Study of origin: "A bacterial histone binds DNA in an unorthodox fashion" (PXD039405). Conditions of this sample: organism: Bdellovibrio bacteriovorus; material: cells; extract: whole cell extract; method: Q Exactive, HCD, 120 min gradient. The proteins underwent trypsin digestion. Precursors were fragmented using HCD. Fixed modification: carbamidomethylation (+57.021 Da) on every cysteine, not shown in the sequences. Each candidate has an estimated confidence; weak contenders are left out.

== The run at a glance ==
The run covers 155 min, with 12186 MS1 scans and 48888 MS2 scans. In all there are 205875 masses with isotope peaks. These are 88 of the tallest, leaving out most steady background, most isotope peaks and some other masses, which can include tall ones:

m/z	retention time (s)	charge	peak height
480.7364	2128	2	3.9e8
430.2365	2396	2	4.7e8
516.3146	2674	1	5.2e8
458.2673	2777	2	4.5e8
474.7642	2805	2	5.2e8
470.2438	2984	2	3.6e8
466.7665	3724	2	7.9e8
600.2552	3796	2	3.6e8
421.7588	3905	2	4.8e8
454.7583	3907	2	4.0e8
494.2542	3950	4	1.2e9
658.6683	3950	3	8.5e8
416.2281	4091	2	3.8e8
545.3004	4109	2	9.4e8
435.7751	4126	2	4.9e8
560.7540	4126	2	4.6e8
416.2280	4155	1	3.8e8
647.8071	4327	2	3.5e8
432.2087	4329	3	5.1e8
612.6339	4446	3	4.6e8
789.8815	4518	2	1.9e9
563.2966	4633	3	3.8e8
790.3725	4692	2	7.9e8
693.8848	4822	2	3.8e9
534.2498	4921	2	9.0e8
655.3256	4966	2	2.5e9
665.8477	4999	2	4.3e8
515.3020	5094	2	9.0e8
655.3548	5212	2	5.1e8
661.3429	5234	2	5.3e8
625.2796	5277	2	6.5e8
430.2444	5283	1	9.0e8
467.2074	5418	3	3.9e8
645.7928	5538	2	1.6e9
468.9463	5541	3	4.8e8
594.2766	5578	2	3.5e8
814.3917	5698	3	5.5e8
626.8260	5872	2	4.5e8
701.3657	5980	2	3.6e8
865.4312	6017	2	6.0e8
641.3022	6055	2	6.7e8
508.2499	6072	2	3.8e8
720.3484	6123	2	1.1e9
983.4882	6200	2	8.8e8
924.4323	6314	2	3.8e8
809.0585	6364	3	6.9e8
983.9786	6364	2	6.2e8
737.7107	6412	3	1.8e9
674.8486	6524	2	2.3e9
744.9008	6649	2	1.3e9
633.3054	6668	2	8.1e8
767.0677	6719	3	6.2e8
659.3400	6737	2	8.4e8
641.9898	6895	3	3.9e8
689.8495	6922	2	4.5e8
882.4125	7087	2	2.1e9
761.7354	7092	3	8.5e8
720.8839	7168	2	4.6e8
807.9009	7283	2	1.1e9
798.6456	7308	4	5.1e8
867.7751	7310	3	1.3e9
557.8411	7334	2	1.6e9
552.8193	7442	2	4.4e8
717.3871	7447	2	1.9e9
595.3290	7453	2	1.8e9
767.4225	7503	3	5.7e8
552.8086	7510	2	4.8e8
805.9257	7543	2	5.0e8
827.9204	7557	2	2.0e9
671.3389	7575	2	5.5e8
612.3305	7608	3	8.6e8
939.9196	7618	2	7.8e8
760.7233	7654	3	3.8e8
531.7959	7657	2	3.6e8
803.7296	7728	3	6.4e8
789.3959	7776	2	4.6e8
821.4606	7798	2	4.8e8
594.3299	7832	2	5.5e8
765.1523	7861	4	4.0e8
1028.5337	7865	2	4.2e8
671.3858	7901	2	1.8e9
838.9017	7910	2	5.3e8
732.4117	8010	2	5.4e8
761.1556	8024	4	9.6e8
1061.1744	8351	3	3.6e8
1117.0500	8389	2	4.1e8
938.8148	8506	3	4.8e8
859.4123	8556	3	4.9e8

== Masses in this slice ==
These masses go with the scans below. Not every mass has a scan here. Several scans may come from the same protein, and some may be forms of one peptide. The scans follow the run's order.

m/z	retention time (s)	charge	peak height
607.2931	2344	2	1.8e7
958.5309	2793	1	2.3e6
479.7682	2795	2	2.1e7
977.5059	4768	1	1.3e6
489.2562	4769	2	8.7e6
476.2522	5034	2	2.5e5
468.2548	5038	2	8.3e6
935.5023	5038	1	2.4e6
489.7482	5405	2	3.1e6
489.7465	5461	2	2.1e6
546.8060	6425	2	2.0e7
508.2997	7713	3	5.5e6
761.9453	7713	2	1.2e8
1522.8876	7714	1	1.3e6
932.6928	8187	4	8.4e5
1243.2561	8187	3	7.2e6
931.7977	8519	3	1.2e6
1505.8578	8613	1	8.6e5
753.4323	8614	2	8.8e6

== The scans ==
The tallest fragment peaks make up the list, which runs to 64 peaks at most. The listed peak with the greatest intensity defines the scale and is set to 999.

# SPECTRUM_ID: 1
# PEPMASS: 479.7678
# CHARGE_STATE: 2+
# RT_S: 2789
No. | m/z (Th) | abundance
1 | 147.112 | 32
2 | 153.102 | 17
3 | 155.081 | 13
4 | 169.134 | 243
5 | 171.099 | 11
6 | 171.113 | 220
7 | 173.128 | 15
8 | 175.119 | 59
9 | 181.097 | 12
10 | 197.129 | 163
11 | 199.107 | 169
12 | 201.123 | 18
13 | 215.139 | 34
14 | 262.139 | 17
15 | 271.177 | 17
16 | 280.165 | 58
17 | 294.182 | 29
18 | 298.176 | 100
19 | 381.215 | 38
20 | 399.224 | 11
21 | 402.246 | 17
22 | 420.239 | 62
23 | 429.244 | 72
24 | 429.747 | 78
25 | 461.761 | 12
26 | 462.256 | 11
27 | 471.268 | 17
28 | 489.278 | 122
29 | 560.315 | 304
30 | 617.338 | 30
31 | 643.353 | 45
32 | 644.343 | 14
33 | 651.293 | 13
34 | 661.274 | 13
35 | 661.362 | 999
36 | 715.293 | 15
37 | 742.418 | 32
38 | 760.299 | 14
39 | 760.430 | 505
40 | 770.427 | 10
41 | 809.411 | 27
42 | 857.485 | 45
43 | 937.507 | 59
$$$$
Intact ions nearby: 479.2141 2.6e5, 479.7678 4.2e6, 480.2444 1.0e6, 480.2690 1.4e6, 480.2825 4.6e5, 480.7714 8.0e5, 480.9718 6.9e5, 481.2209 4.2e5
Interpreted peaks: 175.119: y1; 402.246: y3; 489.278: y4; 560.315: y5; 661.362: y6; 760.430: y7; 857.485: y8; 429.244: y8++; 199.107: b2; 298.176: b3; 399.224: b4; 271.177: y2-NH3; 471.268: y4-H2O; 643.353: y6-H2O; 742.418: y7-H2O; 420.239: y8-H2O++; 181.097: b2-H2O; 280.165: b3-H2O; 381.215: b4-H2O; 171.113: a2; 169.134: int. PV-CO; 173.128: int. VT-CO; 197.129: int. PV; 201.123: int. VT; 429.747: y8++ M+1
Possible peptides:
1) TPVTASNIR (99%)
From: DNA-directed RNA polymerase subunit beta (rpoB, Q6MJ09)

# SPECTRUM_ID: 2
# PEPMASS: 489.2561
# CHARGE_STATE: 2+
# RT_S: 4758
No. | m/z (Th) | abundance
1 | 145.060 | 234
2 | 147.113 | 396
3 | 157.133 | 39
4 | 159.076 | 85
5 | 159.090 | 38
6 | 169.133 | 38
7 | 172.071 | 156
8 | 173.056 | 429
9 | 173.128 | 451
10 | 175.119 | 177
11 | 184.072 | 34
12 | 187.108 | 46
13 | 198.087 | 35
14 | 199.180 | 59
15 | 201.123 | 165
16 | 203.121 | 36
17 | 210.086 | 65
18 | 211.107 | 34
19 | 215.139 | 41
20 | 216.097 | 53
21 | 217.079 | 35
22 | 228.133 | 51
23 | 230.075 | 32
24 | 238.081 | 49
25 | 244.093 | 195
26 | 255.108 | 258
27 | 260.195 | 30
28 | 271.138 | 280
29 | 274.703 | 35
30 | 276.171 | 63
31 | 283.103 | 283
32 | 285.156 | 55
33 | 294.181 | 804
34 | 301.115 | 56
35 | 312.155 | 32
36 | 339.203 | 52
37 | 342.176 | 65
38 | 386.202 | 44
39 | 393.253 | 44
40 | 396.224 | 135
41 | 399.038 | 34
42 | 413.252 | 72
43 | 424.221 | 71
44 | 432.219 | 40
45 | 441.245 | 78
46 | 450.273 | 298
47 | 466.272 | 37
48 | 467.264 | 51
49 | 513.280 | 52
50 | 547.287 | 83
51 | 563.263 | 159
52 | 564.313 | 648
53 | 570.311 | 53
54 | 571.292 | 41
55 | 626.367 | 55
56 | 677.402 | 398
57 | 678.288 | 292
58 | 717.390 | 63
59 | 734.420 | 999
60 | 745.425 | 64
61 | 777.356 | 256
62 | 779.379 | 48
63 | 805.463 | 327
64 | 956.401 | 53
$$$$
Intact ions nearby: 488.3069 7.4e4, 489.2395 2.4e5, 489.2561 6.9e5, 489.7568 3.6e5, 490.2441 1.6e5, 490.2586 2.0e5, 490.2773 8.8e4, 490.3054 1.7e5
Interpreted peaks: 147.113: y1; 294.181: y2; 393.253: y3; 450.273: y4; 564.313: y5; 677.402: y6; 339.203: y6++; 734.420: y7; 805.463: y8; 173.056: b2; 244.093: b3; 301.115: b4; 276.171: y2-H2O; 547.287: y5-NH3; 717.390: y7-NH3; 283.103: b4-H2O; 145.060: a2; 216.097: a3; 172.071: int. NG; 228.133: int. LN; 271.138: int. NGV; 285.156: int. GLN; 342.176: int. GLNG
Possible peptides:
1) GDAGLNGVFK (99%)
From: DNA-directed RNA polymerase subunit beta (rpoB, Q6MJ09)

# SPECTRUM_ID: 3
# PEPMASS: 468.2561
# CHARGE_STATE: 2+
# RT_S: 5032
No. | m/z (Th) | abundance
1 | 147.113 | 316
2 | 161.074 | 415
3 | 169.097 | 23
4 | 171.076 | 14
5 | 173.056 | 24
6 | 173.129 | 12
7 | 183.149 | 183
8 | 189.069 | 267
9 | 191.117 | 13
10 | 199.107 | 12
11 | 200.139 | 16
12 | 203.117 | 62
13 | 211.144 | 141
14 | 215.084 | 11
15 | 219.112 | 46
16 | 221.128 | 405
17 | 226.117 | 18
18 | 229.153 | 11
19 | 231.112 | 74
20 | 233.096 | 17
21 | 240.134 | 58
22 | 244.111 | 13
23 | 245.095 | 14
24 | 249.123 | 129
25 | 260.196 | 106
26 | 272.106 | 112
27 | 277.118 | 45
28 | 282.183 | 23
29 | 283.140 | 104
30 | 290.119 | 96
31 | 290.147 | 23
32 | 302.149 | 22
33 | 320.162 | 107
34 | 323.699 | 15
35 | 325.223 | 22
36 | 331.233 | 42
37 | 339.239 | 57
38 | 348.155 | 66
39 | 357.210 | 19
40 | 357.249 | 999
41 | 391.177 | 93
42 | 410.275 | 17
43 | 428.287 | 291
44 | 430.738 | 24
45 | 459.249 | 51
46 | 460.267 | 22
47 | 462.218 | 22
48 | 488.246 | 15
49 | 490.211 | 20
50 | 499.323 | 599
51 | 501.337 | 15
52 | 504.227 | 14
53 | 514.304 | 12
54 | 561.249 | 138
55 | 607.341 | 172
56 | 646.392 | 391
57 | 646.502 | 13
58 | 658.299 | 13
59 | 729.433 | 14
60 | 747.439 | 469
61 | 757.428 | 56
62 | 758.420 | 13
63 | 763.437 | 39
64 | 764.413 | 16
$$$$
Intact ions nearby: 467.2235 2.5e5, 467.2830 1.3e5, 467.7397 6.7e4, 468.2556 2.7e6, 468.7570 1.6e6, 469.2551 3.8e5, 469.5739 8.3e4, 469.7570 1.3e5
Interpreted peaks: 147.113: y1; 260.196: y2; 357.249: y3; 428.287: y4; 499.323: y5; 646.392: y6; 323.699: y6++; 747.439: y7; 189.069: b2; 290.119: b3; 339.239: y3-H2O; 410.275: y4-H2O; 729.433: y7-H2O; 430.738: y8-H2O++; 272.106: b3-H2O; 490.211: b5-H2O; 561.249: b6-H2O; 658.299: b7-H2O; 161.074: a2; 459.249: precursor-H2O++; 169.097: int. AP; 183.149: int. PI-CO; 191.117: int. FA-CO; 211.144: int. PI; 215.084: int. MT-H2O; 219.112: int. FA; 221.128: int. TF-CO; 231.112: int. TF-H2O; 233.096: int. MT; 240.134: int. AAP; 249.123: int. TF; 282.183: int. API; 290.147: int. FAA; 302.149: int. TFA-H2O; 320.162: int. TFA
Possible peptides:
1) GMTFAAPIK (99%)
From: DNA-directed RNA polymerase subunit beta (rpoB, Q6MJ09)

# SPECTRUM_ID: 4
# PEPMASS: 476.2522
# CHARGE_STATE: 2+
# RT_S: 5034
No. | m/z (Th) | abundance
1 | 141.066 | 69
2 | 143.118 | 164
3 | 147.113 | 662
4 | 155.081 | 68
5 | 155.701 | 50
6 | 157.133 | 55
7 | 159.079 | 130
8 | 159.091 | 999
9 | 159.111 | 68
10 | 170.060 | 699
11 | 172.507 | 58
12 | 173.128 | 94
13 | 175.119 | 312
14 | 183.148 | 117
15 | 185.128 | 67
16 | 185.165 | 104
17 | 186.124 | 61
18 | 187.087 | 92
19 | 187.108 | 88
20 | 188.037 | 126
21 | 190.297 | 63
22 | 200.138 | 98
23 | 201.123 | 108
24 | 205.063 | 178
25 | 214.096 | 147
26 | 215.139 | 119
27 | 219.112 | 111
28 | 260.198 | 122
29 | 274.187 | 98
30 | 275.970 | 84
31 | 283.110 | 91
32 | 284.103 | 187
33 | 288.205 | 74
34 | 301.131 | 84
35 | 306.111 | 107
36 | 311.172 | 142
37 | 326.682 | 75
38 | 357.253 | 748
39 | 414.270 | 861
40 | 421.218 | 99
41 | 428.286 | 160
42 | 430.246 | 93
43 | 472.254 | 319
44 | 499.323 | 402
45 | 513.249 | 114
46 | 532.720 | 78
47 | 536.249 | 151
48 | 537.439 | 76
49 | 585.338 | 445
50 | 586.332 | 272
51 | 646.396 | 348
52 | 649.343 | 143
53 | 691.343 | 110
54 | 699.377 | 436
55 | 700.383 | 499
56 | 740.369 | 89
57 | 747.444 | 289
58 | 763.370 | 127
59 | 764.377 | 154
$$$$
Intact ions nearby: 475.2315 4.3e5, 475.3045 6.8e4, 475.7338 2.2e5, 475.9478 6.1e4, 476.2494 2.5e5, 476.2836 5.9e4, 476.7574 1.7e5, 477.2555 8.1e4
Compared with scan 3, this peptide measures about 15.99 Da heavier. Recurring here: that scan's y1, y2, y3, y4, y5, y6 and y7. Shifted by that mass: scan 3's b2 to 205.063, b3 to 306.111.
Interpreted peaks: 147.113: y1; 260.198: y2; 357.253: y3; 428.286: y4; 499.323: y5; 646.396: y6; 747.444: y7; 205.063: b2; 306.111: b3; 141.066: b2-CH4SO
Possible peptides:
1) GM[Oxidation]TFAAPIK (99%)
From: DNA-directed RNA polymerase subunit beta (rpoB, Q6MJ09)

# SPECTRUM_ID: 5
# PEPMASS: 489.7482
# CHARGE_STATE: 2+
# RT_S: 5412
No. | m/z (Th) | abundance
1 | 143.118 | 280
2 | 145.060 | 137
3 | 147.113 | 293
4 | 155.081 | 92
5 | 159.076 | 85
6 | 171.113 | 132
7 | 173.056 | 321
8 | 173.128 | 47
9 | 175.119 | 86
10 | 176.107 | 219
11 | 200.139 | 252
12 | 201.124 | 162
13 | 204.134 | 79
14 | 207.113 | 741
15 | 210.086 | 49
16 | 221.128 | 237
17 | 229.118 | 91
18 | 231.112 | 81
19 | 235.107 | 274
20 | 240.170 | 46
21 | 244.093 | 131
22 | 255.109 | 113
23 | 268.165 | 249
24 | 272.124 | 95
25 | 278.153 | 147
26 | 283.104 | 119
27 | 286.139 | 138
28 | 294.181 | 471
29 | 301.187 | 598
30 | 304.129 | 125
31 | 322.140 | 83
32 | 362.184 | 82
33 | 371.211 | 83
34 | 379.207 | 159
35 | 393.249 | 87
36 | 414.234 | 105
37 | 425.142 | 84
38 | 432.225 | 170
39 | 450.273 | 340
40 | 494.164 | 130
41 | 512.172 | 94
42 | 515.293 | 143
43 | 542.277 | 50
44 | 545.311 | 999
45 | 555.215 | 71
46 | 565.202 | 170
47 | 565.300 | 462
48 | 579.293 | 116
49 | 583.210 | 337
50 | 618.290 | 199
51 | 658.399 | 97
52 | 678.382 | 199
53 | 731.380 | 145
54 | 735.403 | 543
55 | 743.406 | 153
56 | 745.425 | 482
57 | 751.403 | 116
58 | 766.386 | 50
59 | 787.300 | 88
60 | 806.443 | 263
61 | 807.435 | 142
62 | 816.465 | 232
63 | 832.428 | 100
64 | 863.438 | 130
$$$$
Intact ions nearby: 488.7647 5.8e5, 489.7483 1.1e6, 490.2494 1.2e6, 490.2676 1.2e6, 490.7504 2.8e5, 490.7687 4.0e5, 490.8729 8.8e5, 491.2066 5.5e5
Relative to scan 2, the neutral mass is about 0.98 Da heavier. The peaks in common include that scan's b2, b3, y1, y2, y3 and y4. Moved by the same mass: scan 2's y5 to 565.300, y6 to 678.382, y7 to 735.403, y8 to 806.443.
Interpreted peaks: 147.113: y1; 294.181: y2; 393.249: y3; 450.273: y4; 565.300: y5; 678.382: y6; 735.403: y7; 806.443: y8; 173.056: b2; 244.093: b3; 283.104: b4-H2O; 145.060: a2; 272.124: int. N[Deamidated]GV; 286.139: int. GLN[Deamidated]
Possible peptides:
1) GDAGLN[Deamidated]GVFK (99%)
From: DNA-directed RNA polymerase subunit beta (rpoB, Q6MJ09)

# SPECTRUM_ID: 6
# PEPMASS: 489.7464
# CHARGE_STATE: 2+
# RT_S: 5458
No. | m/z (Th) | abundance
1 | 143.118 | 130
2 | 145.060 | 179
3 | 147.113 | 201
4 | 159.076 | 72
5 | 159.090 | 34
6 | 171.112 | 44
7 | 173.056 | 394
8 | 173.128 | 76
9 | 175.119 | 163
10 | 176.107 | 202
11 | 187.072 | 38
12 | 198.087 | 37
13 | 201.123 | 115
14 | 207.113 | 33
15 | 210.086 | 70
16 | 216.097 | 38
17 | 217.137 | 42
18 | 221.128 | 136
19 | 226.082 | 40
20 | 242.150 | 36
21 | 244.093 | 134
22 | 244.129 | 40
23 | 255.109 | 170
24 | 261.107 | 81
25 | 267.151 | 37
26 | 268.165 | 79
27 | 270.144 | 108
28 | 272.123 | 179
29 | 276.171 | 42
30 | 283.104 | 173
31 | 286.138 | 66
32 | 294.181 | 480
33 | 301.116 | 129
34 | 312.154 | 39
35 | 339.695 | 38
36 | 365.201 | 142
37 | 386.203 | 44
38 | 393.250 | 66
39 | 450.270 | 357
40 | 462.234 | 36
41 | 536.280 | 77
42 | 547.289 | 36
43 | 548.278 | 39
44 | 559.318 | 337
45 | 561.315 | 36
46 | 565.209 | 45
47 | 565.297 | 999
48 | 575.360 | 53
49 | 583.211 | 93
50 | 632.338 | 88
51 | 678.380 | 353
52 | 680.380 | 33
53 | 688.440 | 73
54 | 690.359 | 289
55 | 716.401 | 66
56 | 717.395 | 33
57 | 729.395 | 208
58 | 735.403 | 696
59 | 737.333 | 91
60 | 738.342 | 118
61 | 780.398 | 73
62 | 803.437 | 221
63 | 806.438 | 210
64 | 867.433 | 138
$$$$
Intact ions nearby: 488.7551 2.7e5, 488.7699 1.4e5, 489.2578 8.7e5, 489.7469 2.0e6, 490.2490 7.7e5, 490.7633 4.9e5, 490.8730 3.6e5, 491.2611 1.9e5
Same precursor as scan 5. Recurring here: that scan's y1, y2, y3, y4, y5, y6, y7 and y8.
Interpreted peaks: 147.113: y1; 294.181: y2; 393.250: y3; 450.270: y4; 565.297: y5; 678.380: y6; 339.695: y6++; 735.403: y7; 806.438: y8; 173.056: b2; 244.093: b3; 301.116: b4; 276.171: y2-H2O; 226.082: b3-H2O; 283.104: b4-H2O; 145.060: a2; 216.097: a3; 143.118: int. GL-CO; 159.076: int. DA-CO; 171.112: int. GL; 187.072: int. DA; 242.150: int. AGL; 272.123: int. N[Deamidated]GV; 286.138: int. GLN[Deamidated]
Possible peptides:
1) GDAGLN[Deamidated]GVFK (99%)
From: DNA-directed RNA polymerase subunit beta (rpoB, Q6MJ09)

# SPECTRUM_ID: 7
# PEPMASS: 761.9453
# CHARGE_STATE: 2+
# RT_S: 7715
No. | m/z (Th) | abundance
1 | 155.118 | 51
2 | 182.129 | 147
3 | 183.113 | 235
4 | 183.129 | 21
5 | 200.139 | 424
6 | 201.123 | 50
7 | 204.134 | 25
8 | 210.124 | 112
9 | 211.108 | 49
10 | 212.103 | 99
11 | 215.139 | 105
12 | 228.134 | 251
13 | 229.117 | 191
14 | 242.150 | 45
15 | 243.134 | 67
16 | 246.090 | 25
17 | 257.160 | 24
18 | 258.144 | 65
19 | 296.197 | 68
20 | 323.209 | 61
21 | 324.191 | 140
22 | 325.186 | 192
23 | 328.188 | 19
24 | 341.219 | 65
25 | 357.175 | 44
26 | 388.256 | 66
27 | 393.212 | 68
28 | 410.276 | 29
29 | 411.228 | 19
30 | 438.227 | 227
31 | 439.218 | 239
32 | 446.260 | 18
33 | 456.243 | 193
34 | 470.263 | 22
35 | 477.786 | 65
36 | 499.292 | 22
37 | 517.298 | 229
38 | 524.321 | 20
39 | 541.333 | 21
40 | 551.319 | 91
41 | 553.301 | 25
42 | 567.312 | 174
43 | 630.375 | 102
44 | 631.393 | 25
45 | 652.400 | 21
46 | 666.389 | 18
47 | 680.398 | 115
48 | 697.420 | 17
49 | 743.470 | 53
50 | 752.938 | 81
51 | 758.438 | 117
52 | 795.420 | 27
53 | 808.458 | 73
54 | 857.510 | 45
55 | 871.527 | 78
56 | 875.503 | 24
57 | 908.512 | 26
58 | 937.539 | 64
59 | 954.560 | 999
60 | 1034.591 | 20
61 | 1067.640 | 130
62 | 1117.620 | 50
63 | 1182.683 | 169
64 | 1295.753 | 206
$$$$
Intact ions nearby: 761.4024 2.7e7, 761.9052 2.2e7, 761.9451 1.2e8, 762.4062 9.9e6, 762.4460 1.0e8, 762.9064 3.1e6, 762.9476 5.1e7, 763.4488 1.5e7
Interpreted peaks: 388.256: y3; 517.298: y4; 630.375: y5; 743.470: y6; 857.510: y7; 954.560: y8; 477.786: y8++; 1067.640: y9; 1182.683: y10; 1295.753: y11; 228.134: b2; 341.219: b3; 456.243: b4; 666.389: b6; 257.160: y2-H2O; 258.144: y2-NH3; 499.292: y4-H2O; 937.539: y8-NH3; 210.124: b2-H2O; 211.108: b2-NH3; 323.209: b3-H2O; 324.191: b3-NH3; 438.227: b4-H2O; 439.218: b4-NH3; 551.319: b5-H2O; 875.503: b8-H2O; 1117.620: b10-H2O; 200.139: a2; 752.938: precursor-H2O++; 201.123: int. ID-CO; 212.103: int. PN; 229.117: int. ID; 242.150: int. LQ; 325.186: int. IPN; 328.188: int. VID; 470.263: int. NLIE; 567.312: int. PNLIE; 680.398: int. PNLIEL
Possible peptides:
1) QVIDIPNLIELQK (99%)
From: DNA-directed RNA polymerase subunit beta (rpoB, Q6MJ09)
Probable second peptide in the scan: EIMNYIGALALEGK, 2+, precursor 761.40. Ions: 204.134: y2; 243.134: b2; 446.260: y4; 758.438: y8; 871.527: y9; 1034.591: y10

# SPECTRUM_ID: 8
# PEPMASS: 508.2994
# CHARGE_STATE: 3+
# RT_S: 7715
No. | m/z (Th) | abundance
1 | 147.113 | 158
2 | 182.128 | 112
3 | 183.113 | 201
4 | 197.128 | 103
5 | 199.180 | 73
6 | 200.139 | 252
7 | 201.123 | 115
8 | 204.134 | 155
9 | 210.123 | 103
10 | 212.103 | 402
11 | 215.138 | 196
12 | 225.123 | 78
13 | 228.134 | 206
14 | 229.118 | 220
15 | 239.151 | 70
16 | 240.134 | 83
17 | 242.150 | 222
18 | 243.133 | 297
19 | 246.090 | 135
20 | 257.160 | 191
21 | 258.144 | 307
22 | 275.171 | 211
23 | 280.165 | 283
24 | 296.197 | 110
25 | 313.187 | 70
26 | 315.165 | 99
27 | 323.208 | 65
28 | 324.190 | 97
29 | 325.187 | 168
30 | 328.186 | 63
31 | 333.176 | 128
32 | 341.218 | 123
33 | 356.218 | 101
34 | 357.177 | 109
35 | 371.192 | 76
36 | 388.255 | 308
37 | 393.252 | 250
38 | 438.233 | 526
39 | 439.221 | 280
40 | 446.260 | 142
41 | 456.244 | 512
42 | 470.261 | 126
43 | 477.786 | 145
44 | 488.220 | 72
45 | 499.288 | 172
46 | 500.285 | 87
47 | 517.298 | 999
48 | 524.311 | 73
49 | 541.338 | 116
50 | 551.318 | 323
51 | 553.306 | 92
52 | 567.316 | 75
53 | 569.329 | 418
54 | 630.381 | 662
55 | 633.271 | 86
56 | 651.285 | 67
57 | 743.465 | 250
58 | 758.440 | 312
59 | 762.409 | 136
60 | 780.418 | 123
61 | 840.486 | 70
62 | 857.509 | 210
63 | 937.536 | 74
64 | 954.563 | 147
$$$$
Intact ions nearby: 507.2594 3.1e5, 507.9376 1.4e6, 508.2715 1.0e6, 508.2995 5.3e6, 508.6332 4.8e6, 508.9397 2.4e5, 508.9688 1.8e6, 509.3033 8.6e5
The same neutral mass as scan 7, in a different charge state and at about the same time. The peaks in common include scan 7's b4, y3, y4, y5, y6, y7, y8 and y8++.
Interpreted peaks: 147.113: y1; 275.171: y2; 388.255: y3; 517.298: y4; 630.381: y5; 743.465: y6; 857.509: y7; 954.563: y8; 477.786: y8++; 228.134: b2; 341.218: b3; 456.244: b4; 569.329: b5; 780.418: b7; 257.160: y2-H2O; 258.144: y2-NH3; 499.288: y4-H2O; 840.486: y7-NH3; 937.536: y8-NH3; 210.123: b2-H2O; 323.208: b3-H2O; 324.190: b3-NH3; 438.233: b4-H2O; 439.221: b4-NH3; 551.318: b5-H2O; 762.409: b7-H2O; 200.139: a2; 541.338: a5; 201.123: int. ID-CO; 212.103: int. PN; 229.118: int. ID; 242.150: int. LQ; 325.187: int. IPN; 328.186: int. VID; 356.218: int. LIE; 371.192: int. ELQ; 470.261: int. NLIE; 567.316: int. PNLIE
Possible peptides:
1) QVIDIPNLIELQK (99%)
From: DNA-directed RNA polymerase subunit beta (rpoB, Q6MJ09)
Probable second peptide in the scan: EIMNYIGALALEGK, 3+, precursor 507.94. Ions: 204.134: y2; 243.133: b2; 333.176: y3; 446.260: y4; 488.220: b4; 651.285: b5; 758.440: y8

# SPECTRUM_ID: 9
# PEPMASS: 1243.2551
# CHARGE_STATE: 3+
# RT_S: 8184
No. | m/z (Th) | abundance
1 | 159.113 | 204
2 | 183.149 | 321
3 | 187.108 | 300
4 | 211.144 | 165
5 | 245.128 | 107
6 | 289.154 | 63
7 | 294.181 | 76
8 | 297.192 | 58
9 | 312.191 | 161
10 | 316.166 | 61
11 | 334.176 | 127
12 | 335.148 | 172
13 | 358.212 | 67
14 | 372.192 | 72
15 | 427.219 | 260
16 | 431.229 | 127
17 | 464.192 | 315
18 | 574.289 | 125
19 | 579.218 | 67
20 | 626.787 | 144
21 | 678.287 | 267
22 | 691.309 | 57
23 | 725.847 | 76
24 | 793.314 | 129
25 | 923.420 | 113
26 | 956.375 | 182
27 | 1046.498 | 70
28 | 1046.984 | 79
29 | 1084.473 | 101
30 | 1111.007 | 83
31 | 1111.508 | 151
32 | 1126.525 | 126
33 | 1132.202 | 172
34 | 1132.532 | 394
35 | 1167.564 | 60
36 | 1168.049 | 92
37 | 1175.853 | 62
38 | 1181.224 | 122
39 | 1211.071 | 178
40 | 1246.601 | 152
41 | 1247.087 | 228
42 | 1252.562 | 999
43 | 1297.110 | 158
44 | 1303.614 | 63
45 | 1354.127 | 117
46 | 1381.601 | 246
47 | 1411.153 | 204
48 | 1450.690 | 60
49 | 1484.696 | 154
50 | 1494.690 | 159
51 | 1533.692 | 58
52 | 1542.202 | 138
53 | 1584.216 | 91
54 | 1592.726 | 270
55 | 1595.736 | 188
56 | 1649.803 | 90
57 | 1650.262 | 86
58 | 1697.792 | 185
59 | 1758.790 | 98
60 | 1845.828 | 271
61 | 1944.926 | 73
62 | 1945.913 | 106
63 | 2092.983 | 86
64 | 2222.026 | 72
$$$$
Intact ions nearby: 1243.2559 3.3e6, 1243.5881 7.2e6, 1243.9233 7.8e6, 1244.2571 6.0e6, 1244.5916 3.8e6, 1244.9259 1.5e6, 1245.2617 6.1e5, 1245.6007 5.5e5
Interpreted peaks: 335.148: y2; 464.192: y3; 579.218: y4; 678.287: y5; 793.314: y6; 956.375: y7; 1084.473: y8; 1252.562: y10; 626.787: y10++; 1381.601: y11; 691.309: y11++; 1494.690: y12; 1595.736: y13; 1758.790: y14; 1845.828: y15; 923.420: y15++; 1046.498: y17++; 1111.007: y18++; 1167.564: y19++; 1211.071: y20++; 1297.110: y22++; 1354.127: y23++; 1411.153: y24++; 1484.696: y25++; 1542.202: y26++; 1592.726: y27++; 1697.792: y29++; 1132.202: y29+++; 1181.224: y30+++; 187.108: b2; 334.176: b3; 431.229: b4; 1533.692: y26-NH3++; 1584.216: y27-NH3++; 316.166: b3-H2O; 159.113: a2; 183.149: int. PI-CO; 211.144: int. PI; 245.128: int. FP; 294.181: int. PIT-H2O; 297.192: int. PAK; 312.191: int. PIT; 358.212: int. FPI; 427.219: int. PITD; 574.289: int. PITDF; 1111.508: y18++ M+1; 1132.532: y29+++ M+1
Possible peptides:
1) SVFPITDFNNTASLEFVSYTLEPAKYDVDECR (99%)
From: DNA-directed RNA polymerase subunit beta (rpoB, Q6MJ09)

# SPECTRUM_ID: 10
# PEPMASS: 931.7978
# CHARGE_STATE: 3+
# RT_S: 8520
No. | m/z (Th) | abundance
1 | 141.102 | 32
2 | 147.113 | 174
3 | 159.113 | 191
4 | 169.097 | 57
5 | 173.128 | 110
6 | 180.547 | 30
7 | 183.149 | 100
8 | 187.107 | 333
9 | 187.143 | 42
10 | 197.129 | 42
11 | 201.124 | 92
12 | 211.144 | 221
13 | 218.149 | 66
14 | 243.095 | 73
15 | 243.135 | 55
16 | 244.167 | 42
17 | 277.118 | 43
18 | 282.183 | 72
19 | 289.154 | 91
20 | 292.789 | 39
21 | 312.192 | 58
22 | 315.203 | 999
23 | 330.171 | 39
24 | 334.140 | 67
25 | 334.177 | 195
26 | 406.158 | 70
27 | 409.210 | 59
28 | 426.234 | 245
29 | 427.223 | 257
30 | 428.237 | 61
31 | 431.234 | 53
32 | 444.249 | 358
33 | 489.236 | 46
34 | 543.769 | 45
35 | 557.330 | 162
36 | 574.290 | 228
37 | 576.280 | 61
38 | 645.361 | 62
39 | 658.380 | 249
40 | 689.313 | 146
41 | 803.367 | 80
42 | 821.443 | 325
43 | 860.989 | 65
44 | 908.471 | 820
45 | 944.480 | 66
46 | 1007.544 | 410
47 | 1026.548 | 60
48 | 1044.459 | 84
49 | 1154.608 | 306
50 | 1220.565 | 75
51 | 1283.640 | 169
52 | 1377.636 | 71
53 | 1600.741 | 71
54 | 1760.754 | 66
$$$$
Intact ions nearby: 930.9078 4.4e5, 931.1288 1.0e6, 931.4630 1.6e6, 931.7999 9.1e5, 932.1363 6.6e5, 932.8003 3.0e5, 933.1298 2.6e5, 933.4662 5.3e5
Interpreted peaks: 147.113: y1; 218.149: y2; 315.203: y3; 444.249: y4; 557.330: y5; 658.380: y6; 821.443: y7; 908.471: y8; 1007.544: y9; 1154.608: y10; 1283.640: y11; 187.107: b2; 334.177: b3; 431.234: b4; 645.361: b6; 201.124: y2-NH3; 426.234: y4-H2O; 427.223: y4-NH3; 169.097: b2-H2O; 1220.565: b11-NH3; 1377.636: b13-H2O; 159.113: a2; 183.149: int. PI-CO; 211.144: int. PI; 243.135: int. LE; 277.118: int. EF; 312.192: int. PIT; 574.290: int. PITDF; 689.313: int. PITDFN[Deamidated]
Possible peptides:
1) SVFPITDFN[Deamidated]NTASLEFVSYTLEPAK as its M+2 isotope (45%)
2) SVFPITDFNN[Deamidated]TASLEFVSYTLEPAK as its M+2 isotope (40%)
From: DNA-directed RNA polymerase subunit beta (rpoB, Q6MJ09)

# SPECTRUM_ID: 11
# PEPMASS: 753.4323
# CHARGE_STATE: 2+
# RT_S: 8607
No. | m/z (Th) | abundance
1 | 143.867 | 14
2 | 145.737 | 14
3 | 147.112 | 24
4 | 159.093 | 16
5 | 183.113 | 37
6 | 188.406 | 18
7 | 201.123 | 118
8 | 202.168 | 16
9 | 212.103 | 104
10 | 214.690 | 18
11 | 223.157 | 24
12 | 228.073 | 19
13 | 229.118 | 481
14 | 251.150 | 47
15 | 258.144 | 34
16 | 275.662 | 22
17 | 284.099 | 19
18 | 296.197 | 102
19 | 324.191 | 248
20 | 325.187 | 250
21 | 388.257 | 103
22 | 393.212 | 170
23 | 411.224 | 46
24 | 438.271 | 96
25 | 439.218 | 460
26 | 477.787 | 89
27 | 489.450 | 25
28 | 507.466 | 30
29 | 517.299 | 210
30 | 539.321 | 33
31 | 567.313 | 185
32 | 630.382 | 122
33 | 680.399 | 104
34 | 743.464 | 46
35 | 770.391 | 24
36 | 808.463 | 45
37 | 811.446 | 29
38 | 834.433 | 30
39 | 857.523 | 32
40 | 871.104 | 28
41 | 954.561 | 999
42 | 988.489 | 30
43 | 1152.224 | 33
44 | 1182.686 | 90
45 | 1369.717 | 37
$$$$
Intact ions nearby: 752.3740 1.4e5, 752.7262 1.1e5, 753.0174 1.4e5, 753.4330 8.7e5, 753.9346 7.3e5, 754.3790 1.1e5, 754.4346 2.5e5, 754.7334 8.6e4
Compared with scan 7, the neutral mass is about 17.03 Da lighter. Recurring here: scan 7's y3, y4, y5, y6, y7, y8, y8++ and y10. Shifted by that mass: that scan's b3 to 324.191, b4 to 439.218.
Interpreted peaks: 147.112: y1; 388.257: y3; 517.299: y4; 630.382: y5; 743.464: y6; 857.523: y7; 954.561: y8; 477.787: y8++; 1182.686: y10; 324.191: b3; 439.218: b4; 258.144: y2-NH3; 183.113: a2; 296.197: a3; 411.224: a4; 201.123: int. ID-CO; 212.103: int. PN; 229.118: int. ID; 325.187: int. IPN; 438.271: int. IPNL; 567.313: int. PNLIE; 680.399: int. PNLIEL
Possible peptides:
1) [Gln->pyro-Glu]-QVIDIPNLIELQK (99%)
From: DNA-directed RNA polymerase subunit beta (rpoB, Q6MJ09)

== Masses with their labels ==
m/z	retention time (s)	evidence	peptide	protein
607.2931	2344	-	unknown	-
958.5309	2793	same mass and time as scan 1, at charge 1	TPVTASNIR	rpoB
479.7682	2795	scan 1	TPVTASNIR	rpoB
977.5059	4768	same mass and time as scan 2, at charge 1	GDAGLNGVFK	rpoB
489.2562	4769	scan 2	GDAGLNGVFK	rpoB
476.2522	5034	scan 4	GM[Oxidation]TFAAPIK	rpoB
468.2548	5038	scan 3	GMTFAAPIK	rpoB
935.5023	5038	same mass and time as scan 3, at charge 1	GMTFAAPIK	rpoB
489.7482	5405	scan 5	GDAGLN[Deamidated]GVFK	rpoB
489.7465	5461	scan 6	GDAGLN[Deamidated]GVFK	rpoB
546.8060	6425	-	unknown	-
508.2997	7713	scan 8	QVIDIPNLIELQK	rpoB
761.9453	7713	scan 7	QVIDIPNLIELQK	rpoB
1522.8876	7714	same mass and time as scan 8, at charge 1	QVIDIPNLIELQK	rpoB
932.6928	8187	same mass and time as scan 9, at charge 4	SVFPITDFNNTASLEFVSYTLEPAKYDVDECR	rpoB
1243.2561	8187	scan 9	SVFPITDFNNTASLEFVSYTLEPAKYDVDECR	rpoB
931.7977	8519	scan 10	SVFPITDFN[Deamidated]NTASLEFVSYTLEPAK as its M+2 isotope (uncertain)	rpoB
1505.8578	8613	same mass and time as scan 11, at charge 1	[Gln->pyro-Glu]-QVIDIPNLIELQK	rpoB
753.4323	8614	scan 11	[Gln->pyro-Glu]-QVIDIPNLIELQK	rpoB

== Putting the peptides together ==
- Scans 1, 2, 3, 4, 5, 6, 7, 8, 9, 10 and 11: 6 peptides of DNA-directed RNA polymerase subunit beta (rpoB, Q6MJ09). These scans cover residues 14-22, 32-44, 61-102 and 105-113 of its 1412 residues.